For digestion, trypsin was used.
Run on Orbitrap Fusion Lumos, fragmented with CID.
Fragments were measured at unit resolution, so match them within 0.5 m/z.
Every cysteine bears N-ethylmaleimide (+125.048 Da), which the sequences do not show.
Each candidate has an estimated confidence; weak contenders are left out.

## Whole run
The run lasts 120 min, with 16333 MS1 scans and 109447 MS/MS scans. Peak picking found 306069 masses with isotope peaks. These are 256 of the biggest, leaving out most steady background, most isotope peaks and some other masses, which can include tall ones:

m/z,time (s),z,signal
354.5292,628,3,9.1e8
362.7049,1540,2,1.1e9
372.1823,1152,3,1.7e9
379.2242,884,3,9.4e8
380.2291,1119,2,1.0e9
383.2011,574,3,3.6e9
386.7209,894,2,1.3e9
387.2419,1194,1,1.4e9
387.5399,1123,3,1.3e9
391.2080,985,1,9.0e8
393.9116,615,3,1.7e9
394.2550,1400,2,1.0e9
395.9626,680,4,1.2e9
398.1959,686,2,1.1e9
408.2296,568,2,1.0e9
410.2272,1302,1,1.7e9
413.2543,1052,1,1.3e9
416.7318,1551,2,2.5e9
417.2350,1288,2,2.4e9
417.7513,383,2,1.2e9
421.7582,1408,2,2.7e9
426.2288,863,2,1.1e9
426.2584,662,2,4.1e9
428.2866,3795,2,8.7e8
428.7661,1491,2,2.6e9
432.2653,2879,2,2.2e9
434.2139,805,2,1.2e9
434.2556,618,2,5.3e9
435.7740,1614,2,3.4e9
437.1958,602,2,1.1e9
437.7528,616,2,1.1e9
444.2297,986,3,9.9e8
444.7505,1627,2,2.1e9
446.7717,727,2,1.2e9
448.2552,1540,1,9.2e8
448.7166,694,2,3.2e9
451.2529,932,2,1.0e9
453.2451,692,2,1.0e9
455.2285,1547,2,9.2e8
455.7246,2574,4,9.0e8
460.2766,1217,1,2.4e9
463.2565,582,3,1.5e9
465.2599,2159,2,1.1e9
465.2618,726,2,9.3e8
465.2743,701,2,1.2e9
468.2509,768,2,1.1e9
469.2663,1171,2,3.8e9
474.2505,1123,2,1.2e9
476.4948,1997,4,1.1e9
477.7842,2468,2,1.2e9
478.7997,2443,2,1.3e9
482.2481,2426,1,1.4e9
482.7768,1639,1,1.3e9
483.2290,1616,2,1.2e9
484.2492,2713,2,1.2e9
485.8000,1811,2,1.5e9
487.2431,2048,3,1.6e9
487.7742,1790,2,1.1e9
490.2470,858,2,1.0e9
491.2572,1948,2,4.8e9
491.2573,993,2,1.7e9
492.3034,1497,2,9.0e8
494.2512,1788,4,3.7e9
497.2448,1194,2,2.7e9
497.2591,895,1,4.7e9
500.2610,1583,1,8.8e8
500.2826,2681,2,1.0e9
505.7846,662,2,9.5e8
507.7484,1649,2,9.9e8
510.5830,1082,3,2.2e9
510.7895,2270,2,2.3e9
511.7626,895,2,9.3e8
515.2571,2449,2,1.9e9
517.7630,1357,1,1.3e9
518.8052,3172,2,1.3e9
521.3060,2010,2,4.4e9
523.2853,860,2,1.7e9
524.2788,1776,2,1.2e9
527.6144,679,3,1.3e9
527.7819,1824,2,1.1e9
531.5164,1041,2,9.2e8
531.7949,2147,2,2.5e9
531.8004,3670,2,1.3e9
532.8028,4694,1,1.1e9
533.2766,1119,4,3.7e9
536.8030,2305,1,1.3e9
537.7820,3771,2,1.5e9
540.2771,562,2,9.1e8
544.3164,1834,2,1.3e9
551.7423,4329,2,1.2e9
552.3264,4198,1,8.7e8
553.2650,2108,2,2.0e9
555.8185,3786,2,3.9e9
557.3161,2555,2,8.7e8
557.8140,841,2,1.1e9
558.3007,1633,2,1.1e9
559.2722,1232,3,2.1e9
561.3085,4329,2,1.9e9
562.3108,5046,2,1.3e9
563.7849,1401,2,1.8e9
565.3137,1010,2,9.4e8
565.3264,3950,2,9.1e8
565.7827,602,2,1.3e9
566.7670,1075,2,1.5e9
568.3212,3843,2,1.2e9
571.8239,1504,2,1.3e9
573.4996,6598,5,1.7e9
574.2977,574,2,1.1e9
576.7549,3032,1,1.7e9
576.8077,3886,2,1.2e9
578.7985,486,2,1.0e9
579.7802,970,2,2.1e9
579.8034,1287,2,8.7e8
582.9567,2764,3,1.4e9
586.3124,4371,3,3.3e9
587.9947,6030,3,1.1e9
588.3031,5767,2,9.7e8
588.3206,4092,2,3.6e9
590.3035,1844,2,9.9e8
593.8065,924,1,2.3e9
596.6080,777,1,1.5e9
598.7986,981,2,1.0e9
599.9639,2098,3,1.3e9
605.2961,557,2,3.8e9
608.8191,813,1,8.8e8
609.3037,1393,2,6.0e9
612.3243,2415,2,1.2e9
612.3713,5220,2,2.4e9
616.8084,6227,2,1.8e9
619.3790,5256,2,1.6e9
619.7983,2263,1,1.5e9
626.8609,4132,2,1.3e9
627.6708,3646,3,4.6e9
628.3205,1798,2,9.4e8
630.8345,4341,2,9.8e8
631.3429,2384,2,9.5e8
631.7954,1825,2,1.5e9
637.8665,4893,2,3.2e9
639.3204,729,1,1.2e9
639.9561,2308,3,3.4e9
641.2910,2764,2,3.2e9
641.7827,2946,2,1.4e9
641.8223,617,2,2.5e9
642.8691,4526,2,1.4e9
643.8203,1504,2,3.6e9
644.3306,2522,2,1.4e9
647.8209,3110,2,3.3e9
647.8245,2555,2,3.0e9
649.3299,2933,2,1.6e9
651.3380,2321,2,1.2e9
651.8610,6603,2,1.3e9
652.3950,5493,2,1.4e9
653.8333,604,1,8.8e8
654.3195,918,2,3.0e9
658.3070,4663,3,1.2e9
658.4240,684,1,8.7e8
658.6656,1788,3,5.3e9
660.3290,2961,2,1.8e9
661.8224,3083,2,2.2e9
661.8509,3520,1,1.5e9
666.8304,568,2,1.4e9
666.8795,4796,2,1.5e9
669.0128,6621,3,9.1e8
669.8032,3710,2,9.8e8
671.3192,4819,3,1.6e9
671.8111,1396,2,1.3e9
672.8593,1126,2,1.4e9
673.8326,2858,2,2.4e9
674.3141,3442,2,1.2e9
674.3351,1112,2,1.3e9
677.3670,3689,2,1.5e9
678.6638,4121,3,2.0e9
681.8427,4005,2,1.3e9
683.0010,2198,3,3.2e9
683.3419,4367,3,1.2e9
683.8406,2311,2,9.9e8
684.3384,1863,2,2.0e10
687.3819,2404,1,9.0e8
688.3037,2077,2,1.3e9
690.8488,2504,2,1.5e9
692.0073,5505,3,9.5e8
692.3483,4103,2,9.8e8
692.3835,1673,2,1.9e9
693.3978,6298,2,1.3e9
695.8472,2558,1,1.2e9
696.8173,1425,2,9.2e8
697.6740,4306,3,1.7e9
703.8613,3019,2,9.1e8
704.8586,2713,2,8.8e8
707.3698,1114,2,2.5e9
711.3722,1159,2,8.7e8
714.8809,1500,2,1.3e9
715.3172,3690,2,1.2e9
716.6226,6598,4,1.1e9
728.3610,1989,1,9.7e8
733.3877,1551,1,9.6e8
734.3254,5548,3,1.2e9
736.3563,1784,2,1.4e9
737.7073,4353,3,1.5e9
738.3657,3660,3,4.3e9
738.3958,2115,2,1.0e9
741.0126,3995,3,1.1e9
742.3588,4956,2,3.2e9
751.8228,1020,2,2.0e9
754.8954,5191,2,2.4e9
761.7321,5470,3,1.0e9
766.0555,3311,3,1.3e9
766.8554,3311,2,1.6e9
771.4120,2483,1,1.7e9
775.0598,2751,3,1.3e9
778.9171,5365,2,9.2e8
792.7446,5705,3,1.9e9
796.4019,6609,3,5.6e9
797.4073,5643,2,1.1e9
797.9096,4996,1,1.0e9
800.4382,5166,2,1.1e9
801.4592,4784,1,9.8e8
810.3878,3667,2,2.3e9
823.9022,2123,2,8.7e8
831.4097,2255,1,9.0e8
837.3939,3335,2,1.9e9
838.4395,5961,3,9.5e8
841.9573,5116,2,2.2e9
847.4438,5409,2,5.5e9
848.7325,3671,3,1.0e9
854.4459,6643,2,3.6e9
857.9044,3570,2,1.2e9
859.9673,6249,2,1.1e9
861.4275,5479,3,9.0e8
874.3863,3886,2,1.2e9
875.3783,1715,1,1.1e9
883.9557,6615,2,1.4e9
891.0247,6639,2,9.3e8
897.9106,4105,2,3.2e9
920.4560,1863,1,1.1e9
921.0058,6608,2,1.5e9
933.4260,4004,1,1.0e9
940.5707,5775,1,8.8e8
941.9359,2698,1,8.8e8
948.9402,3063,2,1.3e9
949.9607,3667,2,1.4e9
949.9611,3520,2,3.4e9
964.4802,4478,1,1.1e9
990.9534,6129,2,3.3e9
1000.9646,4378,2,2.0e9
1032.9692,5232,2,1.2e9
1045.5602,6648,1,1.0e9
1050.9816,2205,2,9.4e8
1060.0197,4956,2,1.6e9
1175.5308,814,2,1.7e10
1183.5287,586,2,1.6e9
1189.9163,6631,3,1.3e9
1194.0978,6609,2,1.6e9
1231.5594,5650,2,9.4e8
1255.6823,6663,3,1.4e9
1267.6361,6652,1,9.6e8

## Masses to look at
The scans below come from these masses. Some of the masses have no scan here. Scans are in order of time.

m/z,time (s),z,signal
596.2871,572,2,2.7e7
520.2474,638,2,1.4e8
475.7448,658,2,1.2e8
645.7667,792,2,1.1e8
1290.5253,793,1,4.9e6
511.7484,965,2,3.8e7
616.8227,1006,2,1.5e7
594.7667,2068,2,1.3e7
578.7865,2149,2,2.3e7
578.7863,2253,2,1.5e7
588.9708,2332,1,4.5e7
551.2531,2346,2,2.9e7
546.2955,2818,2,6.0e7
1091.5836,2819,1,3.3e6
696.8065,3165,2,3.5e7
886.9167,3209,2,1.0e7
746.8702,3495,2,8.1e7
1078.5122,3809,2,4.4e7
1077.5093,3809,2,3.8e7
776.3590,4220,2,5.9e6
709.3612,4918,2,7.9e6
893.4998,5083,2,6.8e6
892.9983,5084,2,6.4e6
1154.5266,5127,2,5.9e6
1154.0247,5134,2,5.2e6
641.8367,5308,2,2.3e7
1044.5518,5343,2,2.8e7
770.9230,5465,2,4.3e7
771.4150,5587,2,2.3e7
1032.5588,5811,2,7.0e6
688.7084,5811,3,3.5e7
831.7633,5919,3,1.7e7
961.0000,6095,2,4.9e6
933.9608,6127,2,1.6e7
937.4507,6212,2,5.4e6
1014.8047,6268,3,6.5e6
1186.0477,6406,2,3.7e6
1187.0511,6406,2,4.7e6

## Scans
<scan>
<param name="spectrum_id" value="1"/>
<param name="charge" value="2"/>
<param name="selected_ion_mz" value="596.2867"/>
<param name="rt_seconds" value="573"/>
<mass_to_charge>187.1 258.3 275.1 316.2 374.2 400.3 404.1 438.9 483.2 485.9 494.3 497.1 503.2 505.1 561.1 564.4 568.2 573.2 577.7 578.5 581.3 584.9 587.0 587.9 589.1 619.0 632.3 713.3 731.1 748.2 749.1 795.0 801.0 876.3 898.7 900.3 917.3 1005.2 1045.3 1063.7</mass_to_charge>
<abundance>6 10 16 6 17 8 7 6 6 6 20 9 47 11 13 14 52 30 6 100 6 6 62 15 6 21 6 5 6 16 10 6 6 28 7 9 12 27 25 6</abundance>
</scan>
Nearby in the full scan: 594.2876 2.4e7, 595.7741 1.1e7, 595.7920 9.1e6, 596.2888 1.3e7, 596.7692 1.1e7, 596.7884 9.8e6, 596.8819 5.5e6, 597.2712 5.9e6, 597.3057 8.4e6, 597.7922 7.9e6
Candidate sequences:
1. SVEQENMVQK	near certain
Annotated peaks: 187.1 is b2 | 275.1 is y2 | 316.2 is b3 | 374.2 is y3 | 438.9 is y7^2+ | 494.3 is y8-18^2+ | 503.2 is y8^2+ | 505.1 is y4 | 573.2 is b5 | 587.0 is parent-18^2+ | 619.0 is y5 | 731.1 is y6-17 | 748.2 is y6 | 749.1 is y6 isotope | 801.0 is b7-17 | 876.3 is y7 | 900.3 is b8-17 | 917.3 is b8 | 1005.2 is y8 | 1045.3 is b9

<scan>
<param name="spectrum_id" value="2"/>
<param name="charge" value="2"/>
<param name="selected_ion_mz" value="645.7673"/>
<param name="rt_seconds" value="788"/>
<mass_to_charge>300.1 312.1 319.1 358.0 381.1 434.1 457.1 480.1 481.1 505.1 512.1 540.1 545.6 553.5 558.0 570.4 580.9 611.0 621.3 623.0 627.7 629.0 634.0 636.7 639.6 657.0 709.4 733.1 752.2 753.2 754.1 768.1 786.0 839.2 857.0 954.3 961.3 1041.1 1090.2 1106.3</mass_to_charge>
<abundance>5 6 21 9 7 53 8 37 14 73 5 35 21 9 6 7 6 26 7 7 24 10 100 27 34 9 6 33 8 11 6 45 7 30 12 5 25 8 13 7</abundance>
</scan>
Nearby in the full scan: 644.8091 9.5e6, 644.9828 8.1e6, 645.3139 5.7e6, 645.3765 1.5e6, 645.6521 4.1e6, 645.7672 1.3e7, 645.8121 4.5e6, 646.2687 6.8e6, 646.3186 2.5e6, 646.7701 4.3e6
Candidate sequences:
1. EAECVEADSGR	near certain
Annotated peaks: 312.1 is b3-18 | 319.1 is y3 | 358.0 is y7-18^2+ | 434.1 is y4 | 505.1 is y5 | 540.1 is b4-18 | 545.6 is y9^2+ | 558.0 is b4 | 580.9 is y10^2+ | 629.0 is a5 | 634.0 is y6 | 636.7 is parent-18^2+ | 657.0 is b5 | 733.1 is y7 | 768.1 is b6-18 | 786.0 is b6 | 839.2 is b7-18 | 857.0 is b7 | 954.3 is b8-18 | 961.3 is y8 | 1041.1 is b9-18 | 1090.2 is y9

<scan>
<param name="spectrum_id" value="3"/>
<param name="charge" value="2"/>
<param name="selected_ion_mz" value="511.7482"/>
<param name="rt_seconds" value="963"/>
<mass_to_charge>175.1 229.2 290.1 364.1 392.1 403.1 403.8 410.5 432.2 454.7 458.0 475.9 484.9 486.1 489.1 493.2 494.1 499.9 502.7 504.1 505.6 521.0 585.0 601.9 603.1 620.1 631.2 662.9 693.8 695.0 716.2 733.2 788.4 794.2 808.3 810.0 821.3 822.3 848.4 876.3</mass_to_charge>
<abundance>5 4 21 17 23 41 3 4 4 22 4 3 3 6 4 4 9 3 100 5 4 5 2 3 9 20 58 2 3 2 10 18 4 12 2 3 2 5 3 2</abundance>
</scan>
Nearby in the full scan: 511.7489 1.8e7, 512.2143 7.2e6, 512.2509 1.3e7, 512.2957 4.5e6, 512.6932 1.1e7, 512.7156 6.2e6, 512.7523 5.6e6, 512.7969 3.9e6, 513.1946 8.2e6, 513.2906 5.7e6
Candidate sequences:
1. GGNYEVLDR	near certain
Annotated peaks: 175.1 is y1 | 229.2 is b3 | 290.1 is y2 | 364.1 is a4 | 392.1 is b4 | 403.1 is y3 | 454.7 is y7^2+ | 502.7 is parent-18^2+ | 504.1 is b5-17 | 521.0 is b5 | 603.1 is b6-17 | 620.1 is b6 | 631.2 is y5 | 716.2 is b7-17 | 733.2 is b7 | 794.2 is y6 | 848.4 is b8

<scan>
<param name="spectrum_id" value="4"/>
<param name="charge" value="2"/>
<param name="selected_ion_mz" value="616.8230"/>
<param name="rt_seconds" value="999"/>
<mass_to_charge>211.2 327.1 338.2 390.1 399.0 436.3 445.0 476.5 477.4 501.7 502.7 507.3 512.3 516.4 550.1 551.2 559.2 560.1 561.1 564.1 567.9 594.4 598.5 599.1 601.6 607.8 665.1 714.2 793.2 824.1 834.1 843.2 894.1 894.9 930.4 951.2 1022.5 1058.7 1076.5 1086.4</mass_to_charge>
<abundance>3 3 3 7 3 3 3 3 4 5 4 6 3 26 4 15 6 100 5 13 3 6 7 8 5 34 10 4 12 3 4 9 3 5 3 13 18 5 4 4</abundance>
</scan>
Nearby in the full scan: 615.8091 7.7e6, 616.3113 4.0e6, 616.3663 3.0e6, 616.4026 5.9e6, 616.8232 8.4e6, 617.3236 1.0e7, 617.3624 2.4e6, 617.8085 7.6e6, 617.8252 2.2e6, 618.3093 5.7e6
Candidate sequences:
1. IPAGTQTGANFR	near certain
Annotated peaks: 211.2 is b2 | 436.3 is y3 | 507.3 is y4 | 550.1 is b6-18 | 551.2 is b6-17 or y11-18^2+ | 560.1 is y11^2+ | 564.1 is y5 | 607.8 is parent-18^2+ | 665.1 is y6 | 793.2 is y7 | 951.2 is y9 | 1022.5 is y10

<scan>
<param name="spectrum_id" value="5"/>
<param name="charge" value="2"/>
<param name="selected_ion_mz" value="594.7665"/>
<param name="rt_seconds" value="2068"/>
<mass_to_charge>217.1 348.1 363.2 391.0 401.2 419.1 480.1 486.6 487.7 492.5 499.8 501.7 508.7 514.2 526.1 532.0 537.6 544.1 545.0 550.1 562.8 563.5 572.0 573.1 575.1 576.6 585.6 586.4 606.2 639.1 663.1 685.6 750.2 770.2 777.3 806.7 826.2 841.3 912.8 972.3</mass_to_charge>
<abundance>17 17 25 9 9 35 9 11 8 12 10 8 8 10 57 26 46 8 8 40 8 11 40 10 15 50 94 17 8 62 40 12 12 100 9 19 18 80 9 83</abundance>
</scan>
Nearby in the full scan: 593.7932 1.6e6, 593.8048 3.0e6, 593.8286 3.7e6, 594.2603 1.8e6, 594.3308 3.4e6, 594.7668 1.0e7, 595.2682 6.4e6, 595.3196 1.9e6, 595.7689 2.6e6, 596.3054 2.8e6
Candidate sequences:
1. TDMAMIYSEK	near certain
Annotated peaks: 217.1 is b2 | 348.1 is b3 | 363.2 is y3 | 391.0 is a4 | 401.2 is b4-18 | 419.1 is b4 | 486.6 is y8^2+ | 526.1 is y4 | 532.0 is b5-18 | 544.1 is y9^2+ | 550.1 is b5 | 585.6 is parent-18^2+ | 639.1 is y5 | 663.1 is b6 | 770.2 is y6 | 826.2 is b7 | 841.3 is y7 | 972.3 is y8

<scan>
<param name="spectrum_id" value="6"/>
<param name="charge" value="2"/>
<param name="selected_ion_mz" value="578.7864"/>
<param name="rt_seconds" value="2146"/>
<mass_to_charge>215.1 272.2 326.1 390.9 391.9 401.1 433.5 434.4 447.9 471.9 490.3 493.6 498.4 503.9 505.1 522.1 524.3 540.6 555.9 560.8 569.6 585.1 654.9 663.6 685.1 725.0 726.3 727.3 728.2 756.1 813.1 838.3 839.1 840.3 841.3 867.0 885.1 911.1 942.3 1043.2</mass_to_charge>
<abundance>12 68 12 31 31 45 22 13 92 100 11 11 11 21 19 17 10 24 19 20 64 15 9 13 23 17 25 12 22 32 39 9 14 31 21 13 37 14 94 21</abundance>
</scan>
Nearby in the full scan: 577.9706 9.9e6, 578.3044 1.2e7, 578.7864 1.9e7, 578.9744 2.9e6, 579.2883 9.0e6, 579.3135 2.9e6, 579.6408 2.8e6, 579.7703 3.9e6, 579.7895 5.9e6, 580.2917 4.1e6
Candidate sequences:
1. LTECIAEPR	near certain
Annotated peaks: 215.1 is b2 | 272.2 is y2 | 401.1 is y3 | 471.9 is y4 | 522.1 is y8^2+ | 569.6 is parent-18^2+ | 585.1 is y5 | 685.1 is b5 | 728.2 is a6 | 756.1 is b6 | 813.1 is y6 | 867.0 is b7-18 | 885.1 is b7 | 942.3 is y7 | 1043.2 is y8

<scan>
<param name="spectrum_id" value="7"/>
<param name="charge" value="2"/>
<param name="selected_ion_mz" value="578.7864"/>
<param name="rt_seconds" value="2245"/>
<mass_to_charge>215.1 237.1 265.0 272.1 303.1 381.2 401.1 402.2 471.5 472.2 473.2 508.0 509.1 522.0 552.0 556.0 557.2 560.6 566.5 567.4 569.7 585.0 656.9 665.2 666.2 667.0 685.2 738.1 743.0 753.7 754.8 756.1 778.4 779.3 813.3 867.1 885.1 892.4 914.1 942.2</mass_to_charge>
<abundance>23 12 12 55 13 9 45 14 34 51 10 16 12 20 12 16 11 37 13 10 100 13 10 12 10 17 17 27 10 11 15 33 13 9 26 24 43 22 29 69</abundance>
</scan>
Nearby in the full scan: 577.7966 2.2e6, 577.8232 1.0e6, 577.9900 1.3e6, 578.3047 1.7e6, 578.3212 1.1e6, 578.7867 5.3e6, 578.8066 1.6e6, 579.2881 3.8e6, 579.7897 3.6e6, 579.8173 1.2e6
The same precursor as scan 6, but 2 min later. Shared peaks include that scan's b6, b7, y2, y3, y4, y5, y6 and y7.
Candidate sequences:
1. LTECIAEPR	near certain
Annotated peaks: 215.1 is b2 | 272.1 is y2 | 401.1 is y3 | 402.2 is y3 isotope | 471.5 is y7^2+ | 472.2 is y4 | 473.2 is y4 isotope | 569.7 is parent-18^2+ | 585.0 is y5 | 685.2 is b5 | 756.1 is b6 | 813.3 is y6 | 885.1 is b7 | 942.2 is y7

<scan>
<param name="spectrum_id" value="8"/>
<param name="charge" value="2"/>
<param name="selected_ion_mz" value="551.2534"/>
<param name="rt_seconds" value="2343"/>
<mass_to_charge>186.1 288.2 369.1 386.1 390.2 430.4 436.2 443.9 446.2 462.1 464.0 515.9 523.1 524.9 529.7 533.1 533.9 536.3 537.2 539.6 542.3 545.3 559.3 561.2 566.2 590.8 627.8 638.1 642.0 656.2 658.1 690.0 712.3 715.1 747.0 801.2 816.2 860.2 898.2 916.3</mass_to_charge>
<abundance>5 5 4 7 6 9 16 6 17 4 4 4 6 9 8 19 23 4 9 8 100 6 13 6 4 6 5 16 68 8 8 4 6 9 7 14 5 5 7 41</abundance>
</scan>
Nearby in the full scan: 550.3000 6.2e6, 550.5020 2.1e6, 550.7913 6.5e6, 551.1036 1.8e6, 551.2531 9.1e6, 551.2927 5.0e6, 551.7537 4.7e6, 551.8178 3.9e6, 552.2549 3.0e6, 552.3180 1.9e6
Candidate sequences:
1. GQDYTFWGK	near certain
Annotated peaks: 390.2 is y3 | 436.2 is a4 | 464.0 is b4 | 537.2 is y4 | 542.3 is parent-18^2+ | 638.1 is y5 | 712.3 is b6 | 801.2 is y6 | 898.2 is b7 | 916.3 is y7

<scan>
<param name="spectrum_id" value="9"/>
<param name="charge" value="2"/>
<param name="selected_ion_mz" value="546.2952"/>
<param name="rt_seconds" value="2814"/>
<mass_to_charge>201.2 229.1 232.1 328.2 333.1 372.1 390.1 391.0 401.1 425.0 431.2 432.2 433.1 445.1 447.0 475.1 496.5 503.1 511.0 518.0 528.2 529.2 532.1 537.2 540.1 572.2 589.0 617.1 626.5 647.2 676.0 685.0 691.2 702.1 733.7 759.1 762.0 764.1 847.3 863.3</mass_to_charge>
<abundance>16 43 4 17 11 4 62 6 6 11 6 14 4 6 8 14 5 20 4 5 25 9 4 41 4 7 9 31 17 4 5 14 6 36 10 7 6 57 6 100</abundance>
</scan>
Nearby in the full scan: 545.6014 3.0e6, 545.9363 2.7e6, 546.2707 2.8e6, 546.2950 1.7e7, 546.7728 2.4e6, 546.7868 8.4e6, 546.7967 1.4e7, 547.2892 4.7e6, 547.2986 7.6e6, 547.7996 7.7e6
Candidate sequences:
1. VEVFNIGTGR	near certain
Annotated peaks: 201.2 is a2 | 229.1 is b2 | 232.1 is y2 | 328.2 is b3 | 333.1 is y3 | 372.1 is y4-18 | 390.1 is y4 | 391.0 is y4 isotope | 432.2 is y8^2+ | 447.0 is a4 | 475.1 is b4 | 496.5 is y9^2+ | 503.1 is y5 | 537.2 is parent-18^2+ | 572.2 is b5-17 | 589.0 is b5 | 617.1 is y6 | 685.0 is b6-17 | 702.1 is b6 | 759.1 is b7 | 764.1 is y7 | 863.3 is y8

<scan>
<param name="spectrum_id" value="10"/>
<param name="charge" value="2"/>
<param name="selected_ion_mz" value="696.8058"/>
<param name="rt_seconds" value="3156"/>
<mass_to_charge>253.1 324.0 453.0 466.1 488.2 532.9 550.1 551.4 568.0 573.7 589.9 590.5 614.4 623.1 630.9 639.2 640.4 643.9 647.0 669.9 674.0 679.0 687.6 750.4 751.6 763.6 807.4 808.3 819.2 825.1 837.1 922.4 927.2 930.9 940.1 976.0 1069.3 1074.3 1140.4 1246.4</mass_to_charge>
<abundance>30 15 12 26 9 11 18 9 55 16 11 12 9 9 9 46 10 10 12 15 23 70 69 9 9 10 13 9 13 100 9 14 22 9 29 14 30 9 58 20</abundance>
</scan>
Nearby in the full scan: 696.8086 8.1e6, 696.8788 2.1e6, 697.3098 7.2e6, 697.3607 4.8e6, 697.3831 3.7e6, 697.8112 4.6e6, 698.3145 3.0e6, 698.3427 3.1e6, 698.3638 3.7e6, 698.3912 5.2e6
Candidate sequences:
1. DHAEDPFDAFTK	near certain
Annotated peaks: 324.0 is b3 | 453.0 is b4 | 466.1 is y4 | 550.1 is b5-18 | 568.0 is b5 | 639.2 is y11^2+ | 647.0 is b6-18 | 687.6 is parent-18^2+ | 825.1 is y7 | 927.2 is b8 | 1069.3 is y9 | 1140.4 is y10 | 1246.4 is b11

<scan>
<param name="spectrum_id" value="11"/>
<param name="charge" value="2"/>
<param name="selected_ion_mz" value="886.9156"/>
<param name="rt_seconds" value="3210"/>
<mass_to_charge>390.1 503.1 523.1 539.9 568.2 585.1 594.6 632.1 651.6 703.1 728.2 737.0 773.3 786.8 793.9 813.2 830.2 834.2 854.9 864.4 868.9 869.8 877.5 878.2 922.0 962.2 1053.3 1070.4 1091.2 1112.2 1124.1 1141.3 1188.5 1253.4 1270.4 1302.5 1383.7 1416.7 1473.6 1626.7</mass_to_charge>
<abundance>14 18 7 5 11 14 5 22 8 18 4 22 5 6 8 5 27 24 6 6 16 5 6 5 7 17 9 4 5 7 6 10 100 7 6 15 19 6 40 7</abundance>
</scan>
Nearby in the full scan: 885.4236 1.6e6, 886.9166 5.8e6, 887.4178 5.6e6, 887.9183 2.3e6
Candidate sequences:
1. IWGNNPEQMAEINEK	near certain
Annotated peaks: 390.1 is y3 | 503.1 is y4 | 568.2 is b5-17 | 585.1 is b5 | 594.6 is y10^2+ | 632.1 is y5 | 651.6 is y11^2+ | 703.1 is y6 | 728.2 is y13-18^2+ | 737.0 is y13^2+ | 830.2 is y14^2+ | 834.2 is y7 | 962.2 is y8 | 1053.3 is b9-17 | 1070.4 is b9 | 1091.2 is y9 | 1124.1 is b10-17 | 1141.3 is b10 | 1188.5 is y10 | 1253.4 is b11-17 | 1270.4 is b11 | 1302.5 is y11 | 1383.7 is b12 | 1416.7 is y12 | 1473.6 is y13 | 1626.7 is b14

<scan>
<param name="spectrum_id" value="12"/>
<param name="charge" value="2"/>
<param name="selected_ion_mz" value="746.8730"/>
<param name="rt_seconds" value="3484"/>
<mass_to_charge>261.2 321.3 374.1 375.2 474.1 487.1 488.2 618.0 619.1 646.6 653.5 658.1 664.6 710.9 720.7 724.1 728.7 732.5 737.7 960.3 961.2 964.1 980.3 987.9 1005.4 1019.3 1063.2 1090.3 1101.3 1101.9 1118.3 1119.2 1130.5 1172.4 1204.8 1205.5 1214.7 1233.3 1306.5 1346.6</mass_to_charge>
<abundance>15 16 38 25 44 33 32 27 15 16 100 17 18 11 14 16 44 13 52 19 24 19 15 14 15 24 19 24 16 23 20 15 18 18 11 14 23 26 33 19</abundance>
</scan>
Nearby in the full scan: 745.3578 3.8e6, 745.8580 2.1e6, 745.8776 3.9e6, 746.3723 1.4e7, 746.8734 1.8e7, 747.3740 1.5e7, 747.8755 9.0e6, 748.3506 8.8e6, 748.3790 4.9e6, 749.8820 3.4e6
Candidate sequences:
1. SVTDENDLMIINK as its M+1 isotope	very likely
2. SVTDENDLMIIN(deam)K	long shot
Annotated peaks for the leading candidate: 261.2 is y2 | 374.1 is y3 | 487.1 is y4 | 618.0 is y5 or a6 | 653.5 is y11^2+ | 737.7 is parent-18^2+ | 960.3 is y8 | 1005.4 is b9 | 1090.3 is a10 | 1101.3 is b10-17 | 1118.3 is b10 | 1119.2 is b10 isotope

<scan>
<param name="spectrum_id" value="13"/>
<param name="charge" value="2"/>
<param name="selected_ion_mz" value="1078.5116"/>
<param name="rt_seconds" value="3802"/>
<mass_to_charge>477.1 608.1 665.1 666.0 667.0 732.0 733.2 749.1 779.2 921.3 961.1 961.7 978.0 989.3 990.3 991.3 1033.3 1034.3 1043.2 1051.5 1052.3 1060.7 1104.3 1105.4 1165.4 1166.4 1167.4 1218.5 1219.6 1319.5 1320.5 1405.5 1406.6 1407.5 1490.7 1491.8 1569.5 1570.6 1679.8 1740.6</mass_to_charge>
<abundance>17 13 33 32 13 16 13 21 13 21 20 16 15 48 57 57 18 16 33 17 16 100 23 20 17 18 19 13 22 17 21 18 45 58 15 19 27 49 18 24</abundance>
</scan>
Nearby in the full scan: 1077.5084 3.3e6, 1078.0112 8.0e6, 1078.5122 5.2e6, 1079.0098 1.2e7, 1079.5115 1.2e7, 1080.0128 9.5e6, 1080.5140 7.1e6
Candidate sequences:
1. NSITGLYSTNNPN(deam)LGMGTGDK as its M+1 isotope	toss-up
2. NSITGLYSTNN(deam)PNLGMGTGDK as its M+1 isotope	long shot
Annotated peaks for the leading candidate: 477.1 is y5 | 608.1 is y6 | 665.1 is y7 | 732.0 is b7-17 | 749.1 is b7 | 921.3 is y18^2+ | 990.3 is y10 | 1033.3 is b10-18 | 1051.5 is b10 | 1104.3 is y11 | 1105.4 is y11 isotope | 1165.4 is b11 | 1218.5 is y12 | 1319.5 is y13 | 1406.6 is y14 | 1490.7 is b14 | 1569.5 is y15

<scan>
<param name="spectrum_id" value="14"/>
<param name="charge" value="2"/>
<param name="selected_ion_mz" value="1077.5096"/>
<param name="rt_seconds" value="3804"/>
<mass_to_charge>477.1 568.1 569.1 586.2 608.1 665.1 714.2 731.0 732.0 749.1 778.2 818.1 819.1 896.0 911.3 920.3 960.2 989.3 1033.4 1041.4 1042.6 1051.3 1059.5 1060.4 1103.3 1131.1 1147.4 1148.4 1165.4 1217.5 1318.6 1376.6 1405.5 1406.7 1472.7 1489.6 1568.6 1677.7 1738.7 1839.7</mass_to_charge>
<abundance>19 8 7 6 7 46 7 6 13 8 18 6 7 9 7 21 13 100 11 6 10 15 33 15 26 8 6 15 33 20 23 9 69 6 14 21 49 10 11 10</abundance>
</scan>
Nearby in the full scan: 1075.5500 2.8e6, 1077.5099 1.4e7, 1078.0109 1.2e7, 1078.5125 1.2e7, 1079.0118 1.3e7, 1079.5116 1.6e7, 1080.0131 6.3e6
Candidate sequences:
1. NSITGLYSTNNPNLGMGTGDK	near certain
Annotated peaks: 477.1 is y5 | 568.1 is b6-18 | 586.2 is b6 | 608.1 is y6 | 665.1 is y7 | 749.1 is b7 | 778.2 is y8 | 911.3 is y18-18^2+ | 920.3 is b9-17 | 989.3 is y10 | 1033.4 is b10-18 | 1051.3 is b10 | 1103.3 is y11 | 1147.4 is b11-18 | 1148.4 is b11-17 | 1165.4 is b11 | 1217.5 is y12 | 1318.6 is y13 | 1376.6 is b13 | 1405.5 is y14 | 1406.7 is y14 isotope | 1472.7 is b14-17 | 1489.6 is b14 | 1568.6 is y15 | 1677.7 is b16 | 1738.7 is y17 | 1839.7 is y18

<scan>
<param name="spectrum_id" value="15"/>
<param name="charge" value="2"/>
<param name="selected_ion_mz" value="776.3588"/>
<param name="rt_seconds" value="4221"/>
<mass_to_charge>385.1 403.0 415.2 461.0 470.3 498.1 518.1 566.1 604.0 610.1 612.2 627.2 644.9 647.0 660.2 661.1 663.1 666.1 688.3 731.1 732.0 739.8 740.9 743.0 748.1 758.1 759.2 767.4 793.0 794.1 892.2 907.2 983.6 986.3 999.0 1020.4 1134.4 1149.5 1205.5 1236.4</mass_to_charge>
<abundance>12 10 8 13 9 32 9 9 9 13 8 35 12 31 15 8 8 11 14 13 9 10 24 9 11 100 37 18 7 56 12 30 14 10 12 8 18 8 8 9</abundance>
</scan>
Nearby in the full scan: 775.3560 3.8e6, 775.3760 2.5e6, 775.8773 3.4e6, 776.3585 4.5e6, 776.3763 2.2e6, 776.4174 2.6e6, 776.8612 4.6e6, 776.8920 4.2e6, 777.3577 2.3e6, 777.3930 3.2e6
Candidate sequences:
1. ASSTANLIFEDCR	near certain
Annotated peaks: 403.0 is y2 | 518.1 is y3 | 627.2 is b7-18 | 644.9 is b7 or y10-18^2+ | 647.0 is y4 | 740.9 is y12^2+ | 758.1 is b8 | 759.2 is b8 isotope | 767.4 is parent-18^2+ | 794.1 is y5 | 907.2 is y6 | 1020.4 is y7 | 1134.4 is y8 | 1149.5 is b11 | 1205.5 is y9

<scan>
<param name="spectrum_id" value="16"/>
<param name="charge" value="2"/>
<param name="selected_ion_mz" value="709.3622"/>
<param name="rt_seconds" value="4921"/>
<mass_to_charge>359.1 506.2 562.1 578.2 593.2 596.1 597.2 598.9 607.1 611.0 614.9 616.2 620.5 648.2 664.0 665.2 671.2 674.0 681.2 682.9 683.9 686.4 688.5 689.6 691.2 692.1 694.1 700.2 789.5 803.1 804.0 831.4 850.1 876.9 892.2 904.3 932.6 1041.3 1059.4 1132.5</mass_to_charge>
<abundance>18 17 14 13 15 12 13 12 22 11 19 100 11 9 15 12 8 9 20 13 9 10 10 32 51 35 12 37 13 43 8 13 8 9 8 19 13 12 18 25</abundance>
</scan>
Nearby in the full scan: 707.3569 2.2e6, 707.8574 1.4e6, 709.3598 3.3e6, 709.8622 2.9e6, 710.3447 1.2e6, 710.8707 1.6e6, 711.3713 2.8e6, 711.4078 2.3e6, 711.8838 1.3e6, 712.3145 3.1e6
Candidate sequences:
1. SVVCTPLSFPSR	near certain
Annotated peaks: 359.1 is y3 | 506.2 is y4 | 593.2 is y5 | 597.2 is b5-18 | 616.2 is y10^2+ | 700.2 is parent-18^2+ | 803.1 is y7 | 804.0 is y7 isotope | 904.3 is y8 | 1041.3 is b9-18 | 1059.4 is b9 | 1132.5 is y9

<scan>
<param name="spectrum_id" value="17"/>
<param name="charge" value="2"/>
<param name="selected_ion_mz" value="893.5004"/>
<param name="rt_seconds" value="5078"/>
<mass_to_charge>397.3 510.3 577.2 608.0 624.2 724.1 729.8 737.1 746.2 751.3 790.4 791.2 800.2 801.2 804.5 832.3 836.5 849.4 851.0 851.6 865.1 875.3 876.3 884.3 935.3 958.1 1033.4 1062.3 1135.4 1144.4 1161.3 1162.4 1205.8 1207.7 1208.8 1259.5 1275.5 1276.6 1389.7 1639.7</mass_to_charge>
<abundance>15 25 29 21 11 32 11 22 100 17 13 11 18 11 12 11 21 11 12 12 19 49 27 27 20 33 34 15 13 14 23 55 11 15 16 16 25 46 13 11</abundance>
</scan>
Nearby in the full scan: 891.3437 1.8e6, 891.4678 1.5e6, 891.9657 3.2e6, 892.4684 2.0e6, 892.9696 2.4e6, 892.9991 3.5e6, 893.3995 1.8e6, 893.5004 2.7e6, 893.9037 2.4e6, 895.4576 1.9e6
Candidate sequences:
1. AIVLINPNNPTGALYSK as its M+1 isotope	long shot
2. AIVLINPN(deam)NPTGALYSK	long shot
3. AIVLINPNN(deam)PTGALYSK	long shot
Annotated peaks for the leading candidate: 397.3 is b4 or y3 | 510.3 is y4 or b5 | 624.2 is b6 | 751.3 is y14^2+ | 836.5 is y8 | 884.3 is parent-18^2+ | 1275.5 is y12

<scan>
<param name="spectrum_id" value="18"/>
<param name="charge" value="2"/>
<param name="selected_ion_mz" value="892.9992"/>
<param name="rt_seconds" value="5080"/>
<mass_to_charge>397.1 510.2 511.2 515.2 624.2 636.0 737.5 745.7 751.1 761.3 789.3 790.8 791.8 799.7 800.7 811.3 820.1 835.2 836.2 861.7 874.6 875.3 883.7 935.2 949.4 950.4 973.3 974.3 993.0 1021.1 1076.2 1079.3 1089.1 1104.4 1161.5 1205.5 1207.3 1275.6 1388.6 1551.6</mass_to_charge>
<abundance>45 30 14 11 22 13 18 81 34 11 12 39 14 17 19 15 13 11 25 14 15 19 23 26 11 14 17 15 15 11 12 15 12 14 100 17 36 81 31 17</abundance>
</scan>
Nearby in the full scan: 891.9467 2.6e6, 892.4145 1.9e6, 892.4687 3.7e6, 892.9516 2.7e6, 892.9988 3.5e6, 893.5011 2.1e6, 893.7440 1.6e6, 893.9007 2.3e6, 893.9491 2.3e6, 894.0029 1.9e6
Candidate sequences:
1. AIVLINPNNPTGALYSK	near certain
Annotated peaks: 397.1 is y3 | 510.2 is y4 or b5 | 624.2 is b6 | 751.1 is y14^2+ | 800.7 is y15^2+ | 836.2 is y8 | 883.7 is parent-18^2+ | 949.4 is b9 | 950.4 is y9 | 1161.5 is y11 | 1275.6 is b13 or y12 | 1388.6 is y13 | 1551.6 is b15

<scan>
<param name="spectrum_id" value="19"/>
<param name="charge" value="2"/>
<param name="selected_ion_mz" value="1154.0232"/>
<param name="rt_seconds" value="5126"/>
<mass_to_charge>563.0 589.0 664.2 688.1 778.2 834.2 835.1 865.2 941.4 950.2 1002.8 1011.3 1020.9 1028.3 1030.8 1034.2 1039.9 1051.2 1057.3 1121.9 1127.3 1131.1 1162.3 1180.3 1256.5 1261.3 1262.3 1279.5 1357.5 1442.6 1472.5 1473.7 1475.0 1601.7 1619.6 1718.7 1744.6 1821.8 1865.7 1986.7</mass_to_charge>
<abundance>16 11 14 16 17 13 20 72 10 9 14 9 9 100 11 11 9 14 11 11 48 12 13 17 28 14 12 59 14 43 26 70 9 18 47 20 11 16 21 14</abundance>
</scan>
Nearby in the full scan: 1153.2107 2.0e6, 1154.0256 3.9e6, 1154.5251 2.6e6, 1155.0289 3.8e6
Candidate sequences:
1. DINVM(ox)VFDTEVYSNTGGQSSK	near certain
Annotated peaks: 563.0 is y6 | 589.0 is b5 | 664.2 is y7 | 688.1 is b6 | 778.2 is y8 | 835.1 is b7 | 865.2 is y9 | 950.2 is b8 | 1011.3 is y10-17 | 1028.3 is y10 | 1030.8 is y19-18^2+ | 1034.2 is b9-17 | 1039.9 is y19^2+ | 1051.2 is b9 | 1127.3 is y11 | 1162.3 is b10-18 | 1180.3 is b10 | 1256.5 is y12 | 1261.3 is b11-18 | 1262.3 is b11-18 isotope | 1279.5 is b11 | 1357.5 is y13 | 1442.6 is b12 | 1472.5 is y14 | 1619.6 is y15 | 1718.7 is y16 | 1744.6 is b15 | 1865.7 is y17 | 1986.7 is b18

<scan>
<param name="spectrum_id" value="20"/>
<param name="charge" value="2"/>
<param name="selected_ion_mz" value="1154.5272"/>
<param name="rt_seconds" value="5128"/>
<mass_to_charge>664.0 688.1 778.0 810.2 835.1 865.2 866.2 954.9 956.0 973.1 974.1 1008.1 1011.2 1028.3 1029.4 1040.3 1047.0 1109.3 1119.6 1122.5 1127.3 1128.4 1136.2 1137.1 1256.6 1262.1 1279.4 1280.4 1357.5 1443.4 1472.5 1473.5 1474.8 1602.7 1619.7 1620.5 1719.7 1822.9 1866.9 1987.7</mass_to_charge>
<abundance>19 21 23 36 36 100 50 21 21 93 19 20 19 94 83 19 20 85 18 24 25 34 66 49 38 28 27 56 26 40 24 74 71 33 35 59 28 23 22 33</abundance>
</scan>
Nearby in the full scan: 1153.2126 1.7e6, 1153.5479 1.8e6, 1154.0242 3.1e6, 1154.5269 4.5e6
Candidate sequences:
1. DINVM(ox)VFDTEVYSNTGGQSSK as its M+1 isotope	near certain
Annotated peaks: 664.0 is y7 | 688.1 is b6 | 778.0 is y8 | 810.2 is y15^2+ | 835.1 is b7 | 865.2 is y9 | 866.2 is y9 isotope | 1011.2 is y10-17 | 1028.3 is y10 | 1040.3 is y19^2+ | 1127.3 is y11 | 1256.6 is y12 | 1279.4 is b11 | 1357.5 is y13 | 1472.5 is y14 | 1619.7 is y15

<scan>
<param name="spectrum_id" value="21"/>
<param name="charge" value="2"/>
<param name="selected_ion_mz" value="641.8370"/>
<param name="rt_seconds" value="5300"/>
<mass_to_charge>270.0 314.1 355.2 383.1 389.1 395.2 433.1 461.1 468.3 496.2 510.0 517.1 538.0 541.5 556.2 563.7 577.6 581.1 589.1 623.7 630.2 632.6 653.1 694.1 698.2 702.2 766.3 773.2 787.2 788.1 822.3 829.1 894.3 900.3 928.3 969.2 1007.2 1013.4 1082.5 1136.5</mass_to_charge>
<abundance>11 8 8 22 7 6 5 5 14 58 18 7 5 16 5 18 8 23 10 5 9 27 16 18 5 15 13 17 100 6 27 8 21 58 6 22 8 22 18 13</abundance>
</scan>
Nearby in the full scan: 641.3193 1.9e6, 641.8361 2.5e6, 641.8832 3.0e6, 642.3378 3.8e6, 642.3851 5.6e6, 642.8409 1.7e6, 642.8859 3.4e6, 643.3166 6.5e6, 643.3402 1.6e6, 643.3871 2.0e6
Candidate sequences:
1. AELFQIADTFK	near certain
Annotated peaks: 314.1 is b3 | 395.2 is y3 | 433.1 is a4 | 461.1 is b4 | 510.0 is y4 | 541.5 is y9^2+ | 581.1 is y5 | 589.1 is b5 | 632.6 is parent-18^2+ | 694.1 is y6 | 702.2 is b6 | 773.2 is b7 | 822.3 is y7 | 969.2 is y8 | 1082.5 is y9 | 1136.5 is b10

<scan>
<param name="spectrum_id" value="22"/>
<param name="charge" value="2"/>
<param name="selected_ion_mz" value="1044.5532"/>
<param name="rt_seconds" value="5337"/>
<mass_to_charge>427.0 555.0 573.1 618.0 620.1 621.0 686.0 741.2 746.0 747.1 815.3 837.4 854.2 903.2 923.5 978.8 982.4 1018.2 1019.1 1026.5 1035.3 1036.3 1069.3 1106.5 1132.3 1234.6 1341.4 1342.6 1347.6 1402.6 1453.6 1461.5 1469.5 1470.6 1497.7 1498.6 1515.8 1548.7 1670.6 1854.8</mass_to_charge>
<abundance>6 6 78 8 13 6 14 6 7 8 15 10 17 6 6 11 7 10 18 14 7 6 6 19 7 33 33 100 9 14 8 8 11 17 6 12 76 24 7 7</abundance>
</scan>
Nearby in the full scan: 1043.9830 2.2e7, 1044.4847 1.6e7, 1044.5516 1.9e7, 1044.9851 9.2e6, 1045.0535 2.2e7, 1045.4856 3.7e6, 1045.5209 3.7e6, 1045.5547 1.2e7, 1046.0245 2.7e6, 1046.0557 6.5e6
Candidate sequences:
1. AAVAGGISNIQAGYEIPELSK	near certain
Annotated peaks: 427.0 is b6 | 555.0 is y5-18 | 573.1 is y5 | 618.0 is y11^2+ | 686.0 is y6 | 741.2 is b9 | 815.3 is y7 | 837.4 is b10-17 | 854.2 is b10 | 982.4 is b11 | 1018.2 is y9-17 | 1106.5 is y10 | 1234.6 is y11 | 1347.6 is y12 | 1402.6 is b15 | 1461.5 is y13 | 1497.7 is b16-18 | 1498.6 is b16-17 | 1515.8 is b16 | 1548.7 is y14 | 1854.8 is b19

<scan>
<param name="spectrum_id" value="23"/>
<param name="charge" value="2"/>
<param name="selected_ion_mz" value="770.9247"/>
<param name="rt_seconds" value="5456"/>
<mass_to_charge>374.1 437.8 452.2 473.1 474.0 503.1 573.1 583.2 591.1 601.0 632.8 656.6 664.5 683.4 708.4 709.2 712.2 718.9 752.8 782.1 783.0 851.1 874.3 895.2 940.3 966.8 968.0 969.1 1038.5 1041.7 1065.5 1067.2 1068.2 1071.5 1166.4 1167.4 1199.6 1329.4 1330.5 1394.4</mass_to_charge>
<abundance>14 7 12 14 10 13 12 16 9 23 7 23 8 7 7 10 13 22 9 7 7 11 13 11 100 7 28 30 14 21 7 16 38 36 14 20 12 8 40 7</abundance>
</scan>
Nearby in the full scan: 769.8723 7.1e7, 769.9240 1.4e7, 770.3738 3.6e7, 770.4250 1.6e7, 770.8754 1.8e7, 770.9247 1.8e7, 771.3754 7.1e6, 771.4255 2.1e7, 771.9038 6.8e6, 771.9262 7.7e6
Candidate sequences:
1. EVLQMPNLIEVQK	very likely
Annotated peaks: 374.1 is y3 | 452.2 is b4-18 | 503.1 is y4 | 573.1 is a5 | 583.2 is b5-18 | 601.0 is b5 | 656.6 is y11^2+ | 712.2 is y6-17 | 940.3 is y8 | 1038.5 is b9 | 1071.5 is y9 | 1167.4 is b10 | 1199.6 is y10 | 1394.4 is b12

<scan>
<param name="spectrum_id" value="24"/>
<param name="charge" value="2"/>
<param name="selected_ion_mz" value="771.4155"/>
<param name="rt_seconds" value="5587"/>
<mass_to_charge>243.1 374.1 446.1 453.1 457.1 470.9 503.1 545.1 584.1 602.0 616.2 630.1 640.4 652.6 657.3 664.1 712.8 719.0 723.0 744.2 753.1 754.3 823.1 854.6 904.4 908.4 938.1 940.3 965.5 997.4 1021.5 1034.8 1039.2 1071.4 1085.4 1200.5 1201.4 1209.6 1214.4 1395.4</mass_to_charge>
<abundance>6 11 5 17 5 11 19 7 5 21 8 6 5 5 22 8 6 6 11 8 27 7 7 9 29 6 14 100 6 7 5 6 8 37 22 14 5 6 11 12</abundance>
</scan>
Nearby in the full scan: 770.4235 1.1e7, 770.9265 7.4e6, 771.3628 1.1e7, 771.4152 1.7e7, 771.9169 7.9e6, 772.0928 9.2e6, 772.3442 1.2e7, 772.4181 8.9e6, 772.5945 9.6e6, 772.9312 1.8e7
Against scan 23, this peptide measures about 0.98 Da heavier. Recurring here: that scan's y3, y4, y8 and y9.
Candidate sequences:
1. EVLQ(deam)MPNLIEVQK	near certain
Annotated peaks: 374.1 is y3 | 453.1 is b4-18 | 470.9 is y8^2+ or b4 | 503.1 is y4 | 584.1 is b5-18 | 602.0 is b5 | 616.2 is y5 | 657.3 is y11^2+ | 908.4 is b8-18 | 940.3 is y8 | 1039.2 is b9 | 1071.4 is y9 | 1200.5 is y10 | 1201.4 is y10 isotope | 1395.4 is b12

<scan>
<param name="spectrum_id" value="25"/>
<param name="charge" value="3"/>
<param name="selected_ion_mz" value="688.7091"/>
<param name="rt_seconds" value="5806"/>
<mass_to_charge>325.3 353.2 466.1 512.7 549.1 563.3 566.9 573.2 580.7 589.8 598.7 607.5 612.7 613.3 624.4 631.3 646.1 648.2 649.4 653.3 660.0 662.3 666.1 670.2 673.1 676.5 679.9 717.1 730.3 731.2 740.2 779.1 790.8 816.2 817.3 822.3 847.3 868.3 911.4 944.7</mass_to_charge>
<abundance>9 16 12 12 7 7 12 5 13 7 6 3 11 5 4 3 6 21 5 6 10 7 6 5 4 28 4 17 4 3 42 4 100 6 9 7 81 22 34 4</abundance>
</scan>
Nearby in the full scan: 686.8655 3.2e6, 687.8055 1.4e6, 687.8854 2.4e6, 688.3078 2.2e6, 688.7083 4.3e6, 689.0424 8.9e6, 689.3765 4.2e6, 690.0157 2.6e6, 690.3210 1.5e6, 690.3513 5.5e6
Candidate sequences:
1. ELGALTVGVVTRPFGFEGSK	near certain
Annotated peaks: 353.2 is b4-18 | 563.3 is y10^2+ | 612.7 is y11^2+ | 624.4 is y6 | 662.3 is y12^2+ | 740.2 is y14^2+ | 790.8 is y15^2+ | 847.3 is y16^2+ | 868.3 is y8 | 911.4 is y18^2+

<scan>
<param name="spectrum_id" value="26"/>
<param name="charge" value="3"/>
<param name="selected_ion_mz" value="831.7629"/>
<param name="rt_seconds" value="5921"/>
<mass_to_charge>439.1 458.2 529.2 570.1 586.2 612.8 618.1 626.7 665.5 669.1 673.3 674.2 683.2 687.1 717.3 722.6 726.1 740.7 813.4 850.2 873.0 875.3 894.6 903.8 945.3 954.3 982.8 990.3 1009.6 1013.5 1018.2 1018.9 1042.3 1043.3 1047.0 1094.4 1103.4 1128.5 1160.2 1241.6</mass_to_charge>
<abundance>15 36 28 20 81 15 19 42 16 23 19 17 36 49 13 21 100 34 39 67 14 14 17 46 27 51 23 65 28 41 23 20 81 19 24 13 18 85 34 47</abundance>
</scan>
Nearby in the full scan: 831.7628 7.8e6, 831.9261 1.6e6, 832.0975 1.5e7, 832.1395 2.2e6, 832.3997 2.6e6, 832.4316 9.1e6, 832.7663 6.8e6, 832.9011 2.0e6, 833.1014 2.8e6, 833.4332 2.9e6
Candidate sequences:
1. LGVYHDQTQPLIDYYTGAGILR	near certain
Annotated peaks: 458.2 is y4 | 529.2 is y5 | 570.1 is b5 or b10^2+ | 586.2 is y6 | 618.1 is b11-17^2+ or b11-18^2+ | 626.7 is b11^2+ | 683.2 is b12^2+ | 687.1 is y7 | 717.3 is y13-18^2+ | 726.1 is y13^2+ | 740.7 is b13^2+ | 813.4 is b7 | 850.2 is y8 | 903.8 is b15^2+ | 945.3 is b16-18^2+ | 954.3 is b16^2+ | 982.8 is b17^2+ | 1009.6 is b18-18^2+ | 1013.5 is y9 | 1018.2 is b18^2+ | 1042.3 is b9 | 1043.3 is b9 isotope | 1047.0 is b19^2+ | 1094.4 is b20-18^2+ | 1103.4 is b20^2+ or y19-18^2+ | 1128.5 is y10 | 1160.2 is b21^2+ | 1241.6 is y11

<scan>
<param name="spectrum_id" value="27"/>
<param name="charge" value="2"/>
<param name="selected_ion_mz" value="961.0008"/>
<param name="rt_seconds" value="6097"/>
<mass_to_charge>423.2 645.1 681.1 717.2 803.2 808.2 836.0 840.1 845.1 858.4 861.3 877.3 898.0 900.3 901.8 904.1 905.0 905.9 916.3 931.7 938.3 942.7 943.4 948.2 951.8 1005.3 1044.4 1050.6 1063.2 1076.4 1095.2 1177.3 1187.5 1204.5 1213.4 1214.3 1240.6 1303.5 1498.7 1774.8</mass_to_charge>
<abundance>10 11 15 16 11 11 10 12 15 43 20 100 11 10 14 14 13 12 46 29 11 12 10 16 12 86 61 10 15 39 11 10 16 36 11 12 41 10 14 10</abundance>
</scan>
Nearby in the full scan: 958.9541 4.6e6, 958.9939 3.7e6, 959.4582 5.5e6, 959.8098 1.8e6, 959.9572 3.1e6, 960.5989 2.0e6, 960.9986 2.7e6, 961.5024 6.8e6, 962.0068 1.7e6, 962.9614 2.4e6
Candidate sequences:
1. VLEEFVQAGAPEDILYK	near certain
Annotated peaks: 423.2 is y3 | 717.2 is b6 | 877.3 is y7 | 916.3 is b8 | 951.8 is parent-18^2+ | 1005.3 is y9 | 1044.4 is b10 | 1076.4 is y10 | 1187.5 is y11-17 | 1204.5 is y11 | 1303.5 is y12 | 1774.8 is b16

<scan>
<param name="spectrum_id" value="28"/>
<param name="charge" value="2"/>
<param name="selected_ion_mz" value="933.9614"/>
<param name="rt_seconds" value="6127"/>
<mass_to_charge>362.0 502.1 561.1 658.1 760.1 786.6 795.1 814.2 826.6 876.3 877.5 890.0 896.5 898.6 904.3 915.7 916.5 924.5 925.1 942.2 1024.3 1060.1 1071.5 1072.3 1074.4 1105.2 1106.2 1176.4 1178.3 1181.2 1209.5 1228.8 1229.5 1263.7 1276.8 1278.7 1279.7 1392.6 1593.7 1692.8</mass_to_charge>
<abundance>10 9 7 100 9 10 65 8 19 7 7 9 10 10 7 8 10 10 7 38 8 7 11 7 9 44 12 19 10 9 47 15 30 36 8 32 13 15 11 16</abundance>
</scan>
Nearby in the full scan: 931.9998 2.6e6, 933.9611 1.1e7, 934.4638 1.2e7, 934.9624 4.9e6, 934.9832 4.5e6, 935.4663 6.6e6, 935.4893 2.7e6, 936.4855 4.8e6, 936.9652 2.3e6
Candidate sequences:
1. DVFIESAYFHPTWVR	near certain
Annotated peaks: 362.0 is b3 | 561.1 is y4 | 658.1 is y5 | 795.1 is y6 | 826.6 is y13^2+ | 876.3 is y14^2+ | 942.2 is y7 | 1105.2 is y8 | 1106.2 is y8 isotope | 1176.4 is y9 | 1209.5 is b10 | 1263.7 is y10 | 1392.6 is y11 | 1593.7 is b13 | 1692.8 is b14

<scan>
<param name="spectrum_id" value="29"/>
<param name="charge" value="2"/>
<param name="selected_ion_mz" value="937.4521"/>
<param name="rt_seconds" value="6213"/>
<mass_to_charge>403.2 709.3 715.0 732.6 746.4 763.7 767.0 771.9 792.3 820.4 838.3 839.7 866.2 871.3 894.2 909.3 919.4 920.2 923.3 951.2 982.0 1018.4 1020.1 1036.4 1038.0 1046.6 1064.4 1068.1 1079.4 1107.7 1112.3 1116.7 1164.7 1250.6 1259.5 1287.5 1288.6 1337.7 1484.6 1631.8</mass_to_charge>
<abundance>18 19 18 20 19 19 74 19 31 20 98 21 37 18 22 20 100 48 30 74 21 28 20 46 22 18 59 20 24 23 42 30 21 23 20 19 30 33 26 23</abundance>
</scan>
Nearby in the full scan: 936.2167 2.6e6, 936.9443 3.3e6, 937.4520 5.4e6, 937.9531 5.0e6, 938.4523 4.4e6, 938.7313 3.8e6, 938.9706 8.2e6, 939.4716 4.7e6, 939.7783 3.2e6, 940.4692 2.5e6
Candidate sequences:
1. NQFFSSVLIADQDFDK	near certain
Annotated peaks: 767.0 is y6 | 792.3 is b7-18 | 838.3 is y7 | 923.3 is b8 | 951.2 is y8 | 1018.4 is b9-18 | 1036.4 is b9 | 1064.4 is y9 | 1079.4 is a10 | 1107.7 is b10 | 1250.6 is y11 | 1337.7 is y12 | 1484.6 is y13 | 1631.8 is y14

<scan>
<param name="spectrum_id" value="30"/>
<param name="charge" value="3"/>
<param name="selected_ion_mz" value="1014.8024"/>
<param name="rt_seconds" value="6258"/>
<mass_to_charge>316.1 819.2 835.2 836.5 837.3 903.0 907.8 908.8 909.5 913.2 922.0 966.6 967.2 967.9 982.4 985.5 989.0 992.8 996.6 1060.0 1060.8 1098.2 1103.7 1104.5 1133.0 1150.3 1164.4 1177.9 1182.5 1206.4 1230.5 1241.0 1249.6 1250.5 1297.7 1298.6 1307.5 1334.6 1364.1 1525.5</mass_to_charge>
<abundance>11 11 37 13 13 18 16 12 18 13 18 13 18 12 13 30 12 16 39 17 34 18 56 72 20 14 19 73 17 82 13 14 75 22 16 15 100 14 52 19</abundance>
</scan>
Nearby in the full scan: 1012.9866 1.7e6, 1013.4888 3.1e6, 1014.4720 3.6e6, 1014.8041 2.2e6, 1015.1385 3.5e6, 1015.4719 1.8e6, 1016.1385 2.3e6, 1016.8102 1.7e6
Candidate sequences:
1. SCIDSGFSSVM(ox)IDGSHLPYEEN(deam)VALTK as its M+1 isotope	toss-up
2. SCIDSGFSSVM(ox)IDGSHLPYEENVALTK as its M+2 isotope	long shot
Annotated peaks for the leading candidate: 316.1 is b2 or b5^2+ | 835.2 is b7 | 909.5 is y25^3+ | 967.2 is y17^2+ | 985.5 is y26^3+ | 1060.8 is y19^2+ | 1104.5 is y20^2+ | 1164.4 is y10 | 1177.9 is y21^2+ | 1206.4 is y22^2+ | 1249.6 is y23^2+ | 1307.5 is y24^2+ | 1364.1 is y25^2+

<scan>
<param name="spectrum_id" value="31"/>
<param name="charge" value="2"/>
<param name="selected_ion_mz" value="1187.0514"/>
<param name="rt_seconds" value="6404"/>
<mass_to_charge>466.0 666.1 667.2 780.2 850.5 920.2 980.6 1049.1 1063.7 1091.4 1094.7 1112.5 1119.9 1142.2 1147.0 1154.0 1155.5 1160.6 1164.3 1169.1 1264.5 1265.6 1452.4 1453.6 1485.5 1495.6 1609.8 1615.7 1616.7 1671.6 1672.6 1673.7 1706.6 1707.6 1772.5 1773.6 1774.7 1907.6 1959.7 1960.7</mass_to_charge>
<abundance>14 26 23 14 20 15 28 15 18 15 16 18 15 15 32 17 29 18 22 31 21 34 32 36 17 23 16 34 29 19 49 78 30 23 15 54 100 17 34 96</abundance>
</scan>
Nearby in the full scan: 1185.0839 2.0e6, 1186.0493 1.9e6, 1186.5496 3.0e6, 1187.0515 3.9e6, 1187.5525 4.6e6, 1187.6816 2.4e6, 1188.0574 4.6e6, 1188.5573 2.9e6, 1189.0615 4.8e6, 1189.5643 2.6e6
Candidate sequences:
1. GQQVWTGYCDEEALSLGVYK as its M+2 isotope	likely
Annotated peaks: 466.0 is y4 | 666.1 is y6 | 850.5 is y8 | 920.2 is b8 | 1091.4 is y10-17 | 1671.6 is y14 | 1772.5 is y15 | 1774.7 is b15-18

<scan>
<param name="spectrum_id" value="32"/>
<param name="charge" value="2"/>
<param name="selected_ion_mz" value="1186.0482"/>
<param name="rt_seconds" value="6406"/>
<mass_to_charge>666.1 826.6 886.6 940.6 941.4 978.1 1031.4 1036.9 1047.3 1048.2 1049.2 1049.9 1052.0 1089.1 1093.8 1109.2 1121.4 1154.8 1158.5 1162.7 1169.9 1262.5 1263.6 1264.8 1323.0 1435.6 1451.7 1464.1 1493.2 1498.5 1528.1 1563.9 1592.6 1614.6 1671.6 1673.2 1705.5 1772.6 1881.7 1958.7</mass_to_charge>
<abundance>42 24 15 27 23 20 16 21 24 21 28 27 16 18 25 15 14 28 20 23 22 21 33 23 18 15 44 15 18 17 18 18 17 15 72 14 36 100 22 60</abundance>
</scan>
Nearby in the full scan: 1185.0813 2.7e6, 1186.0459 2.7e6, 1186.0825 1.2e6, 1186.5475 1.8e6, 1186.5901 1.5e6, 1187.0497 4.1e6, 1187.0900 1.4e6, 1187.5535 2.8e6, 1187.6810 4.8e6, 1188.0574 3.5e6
Candidate sequences:
1. GQQVWTGYCDEEALSLGVYK	very likely
Annotated peaks: 666.1 is y6 | 886.6 is y15^2+ | 1093.8 is y18^2+ | 1263.6 is b10 | 1264.8 is b10 isotope | 1451.7 is y12 | 1592.6 is b13 | 1614.6 is y13 | 1671.6 is y14 | 1705.5 is b14 | 1772.6 is y15 | 1958.7 is y16

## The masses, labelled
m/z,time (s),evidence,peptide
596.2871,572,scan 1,SVEQENMVQK
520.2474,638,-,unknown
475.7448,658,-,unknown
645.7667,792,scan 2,EAECVEADSGR
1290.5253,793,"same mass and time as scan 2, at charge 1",EAECVEADSGR
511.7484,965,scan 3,GGNYEVLDR
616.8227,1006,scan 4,IPAGTQTGANFR
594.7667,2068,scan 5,TDMAMIYSEK
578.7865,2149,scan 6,LTECIAEPR
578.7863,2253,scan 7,LTECIAEPR
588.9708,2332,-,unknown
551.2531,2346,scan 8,GQDYTFWGK
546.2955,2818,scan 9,VEVFNIGTGR
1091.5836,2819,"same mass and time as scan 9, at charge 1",VEVFNIGTGR
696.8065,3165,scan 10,DHAEDPFDAFTK
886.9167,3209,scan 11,IWGNNPEQMAEINEK
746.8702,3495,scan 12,SVTDENDLMIINK as its M+1 isotope
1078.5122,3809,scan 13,NSITGLYSTNNPN(deam)LGMGTGDK as its M+1 isotope (uncertain)
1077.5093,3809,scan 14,NSITGLYSTNNPNLGMGTGDK
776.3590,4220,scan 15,ASSTANLIFEDCR
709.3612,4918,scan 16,SVVCTPLSFPSR
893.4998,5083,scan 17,AIVLINPNNPTGALYSK as its M+1 isotope (uncertain)
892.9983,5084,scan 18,AIVLINPNNPTGALYSK
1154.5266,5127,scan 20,DINVM(ox)VFDTEVYSNTGGQSSK as its M+1 isotope
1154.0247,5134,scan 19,DINVM(ox)VFDTEVYSNTGGQSSK
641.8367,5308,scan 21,AELFQIADTFK
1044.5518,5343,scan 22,AAVAGGISNIQAGYEIPELSK
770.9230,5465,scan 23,EVLQMPNLIEVQK
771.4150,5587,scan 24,EVLQ(deam)MPNLIEVQK
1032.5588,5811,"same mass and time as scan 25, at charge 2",ELGALTVGVVTRPFGFEGSK
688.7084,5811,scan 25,ELGALTVGVVTRPFGFEGSK
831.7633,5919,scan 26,LGVYHDQTQPLIDYYTGAGILR
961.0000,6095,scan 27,VLEEFVQAGAPEDILYK
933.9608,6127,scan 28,DVFIESAYFHPTWVR
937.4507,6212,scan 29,NQFFSSVLIADQDFDK
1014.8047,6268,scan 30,SCIDSGFSSVM(ox)IDGSHLPYEEN(deam)VALTK as its M+1 isotope (uncertain)
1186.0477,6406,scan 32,GQQVWTGYCDEEALSLGVYK
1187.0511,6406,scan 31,GQQVWTGYCDEEALSLGVYK as its M+2 isotope (uncertain)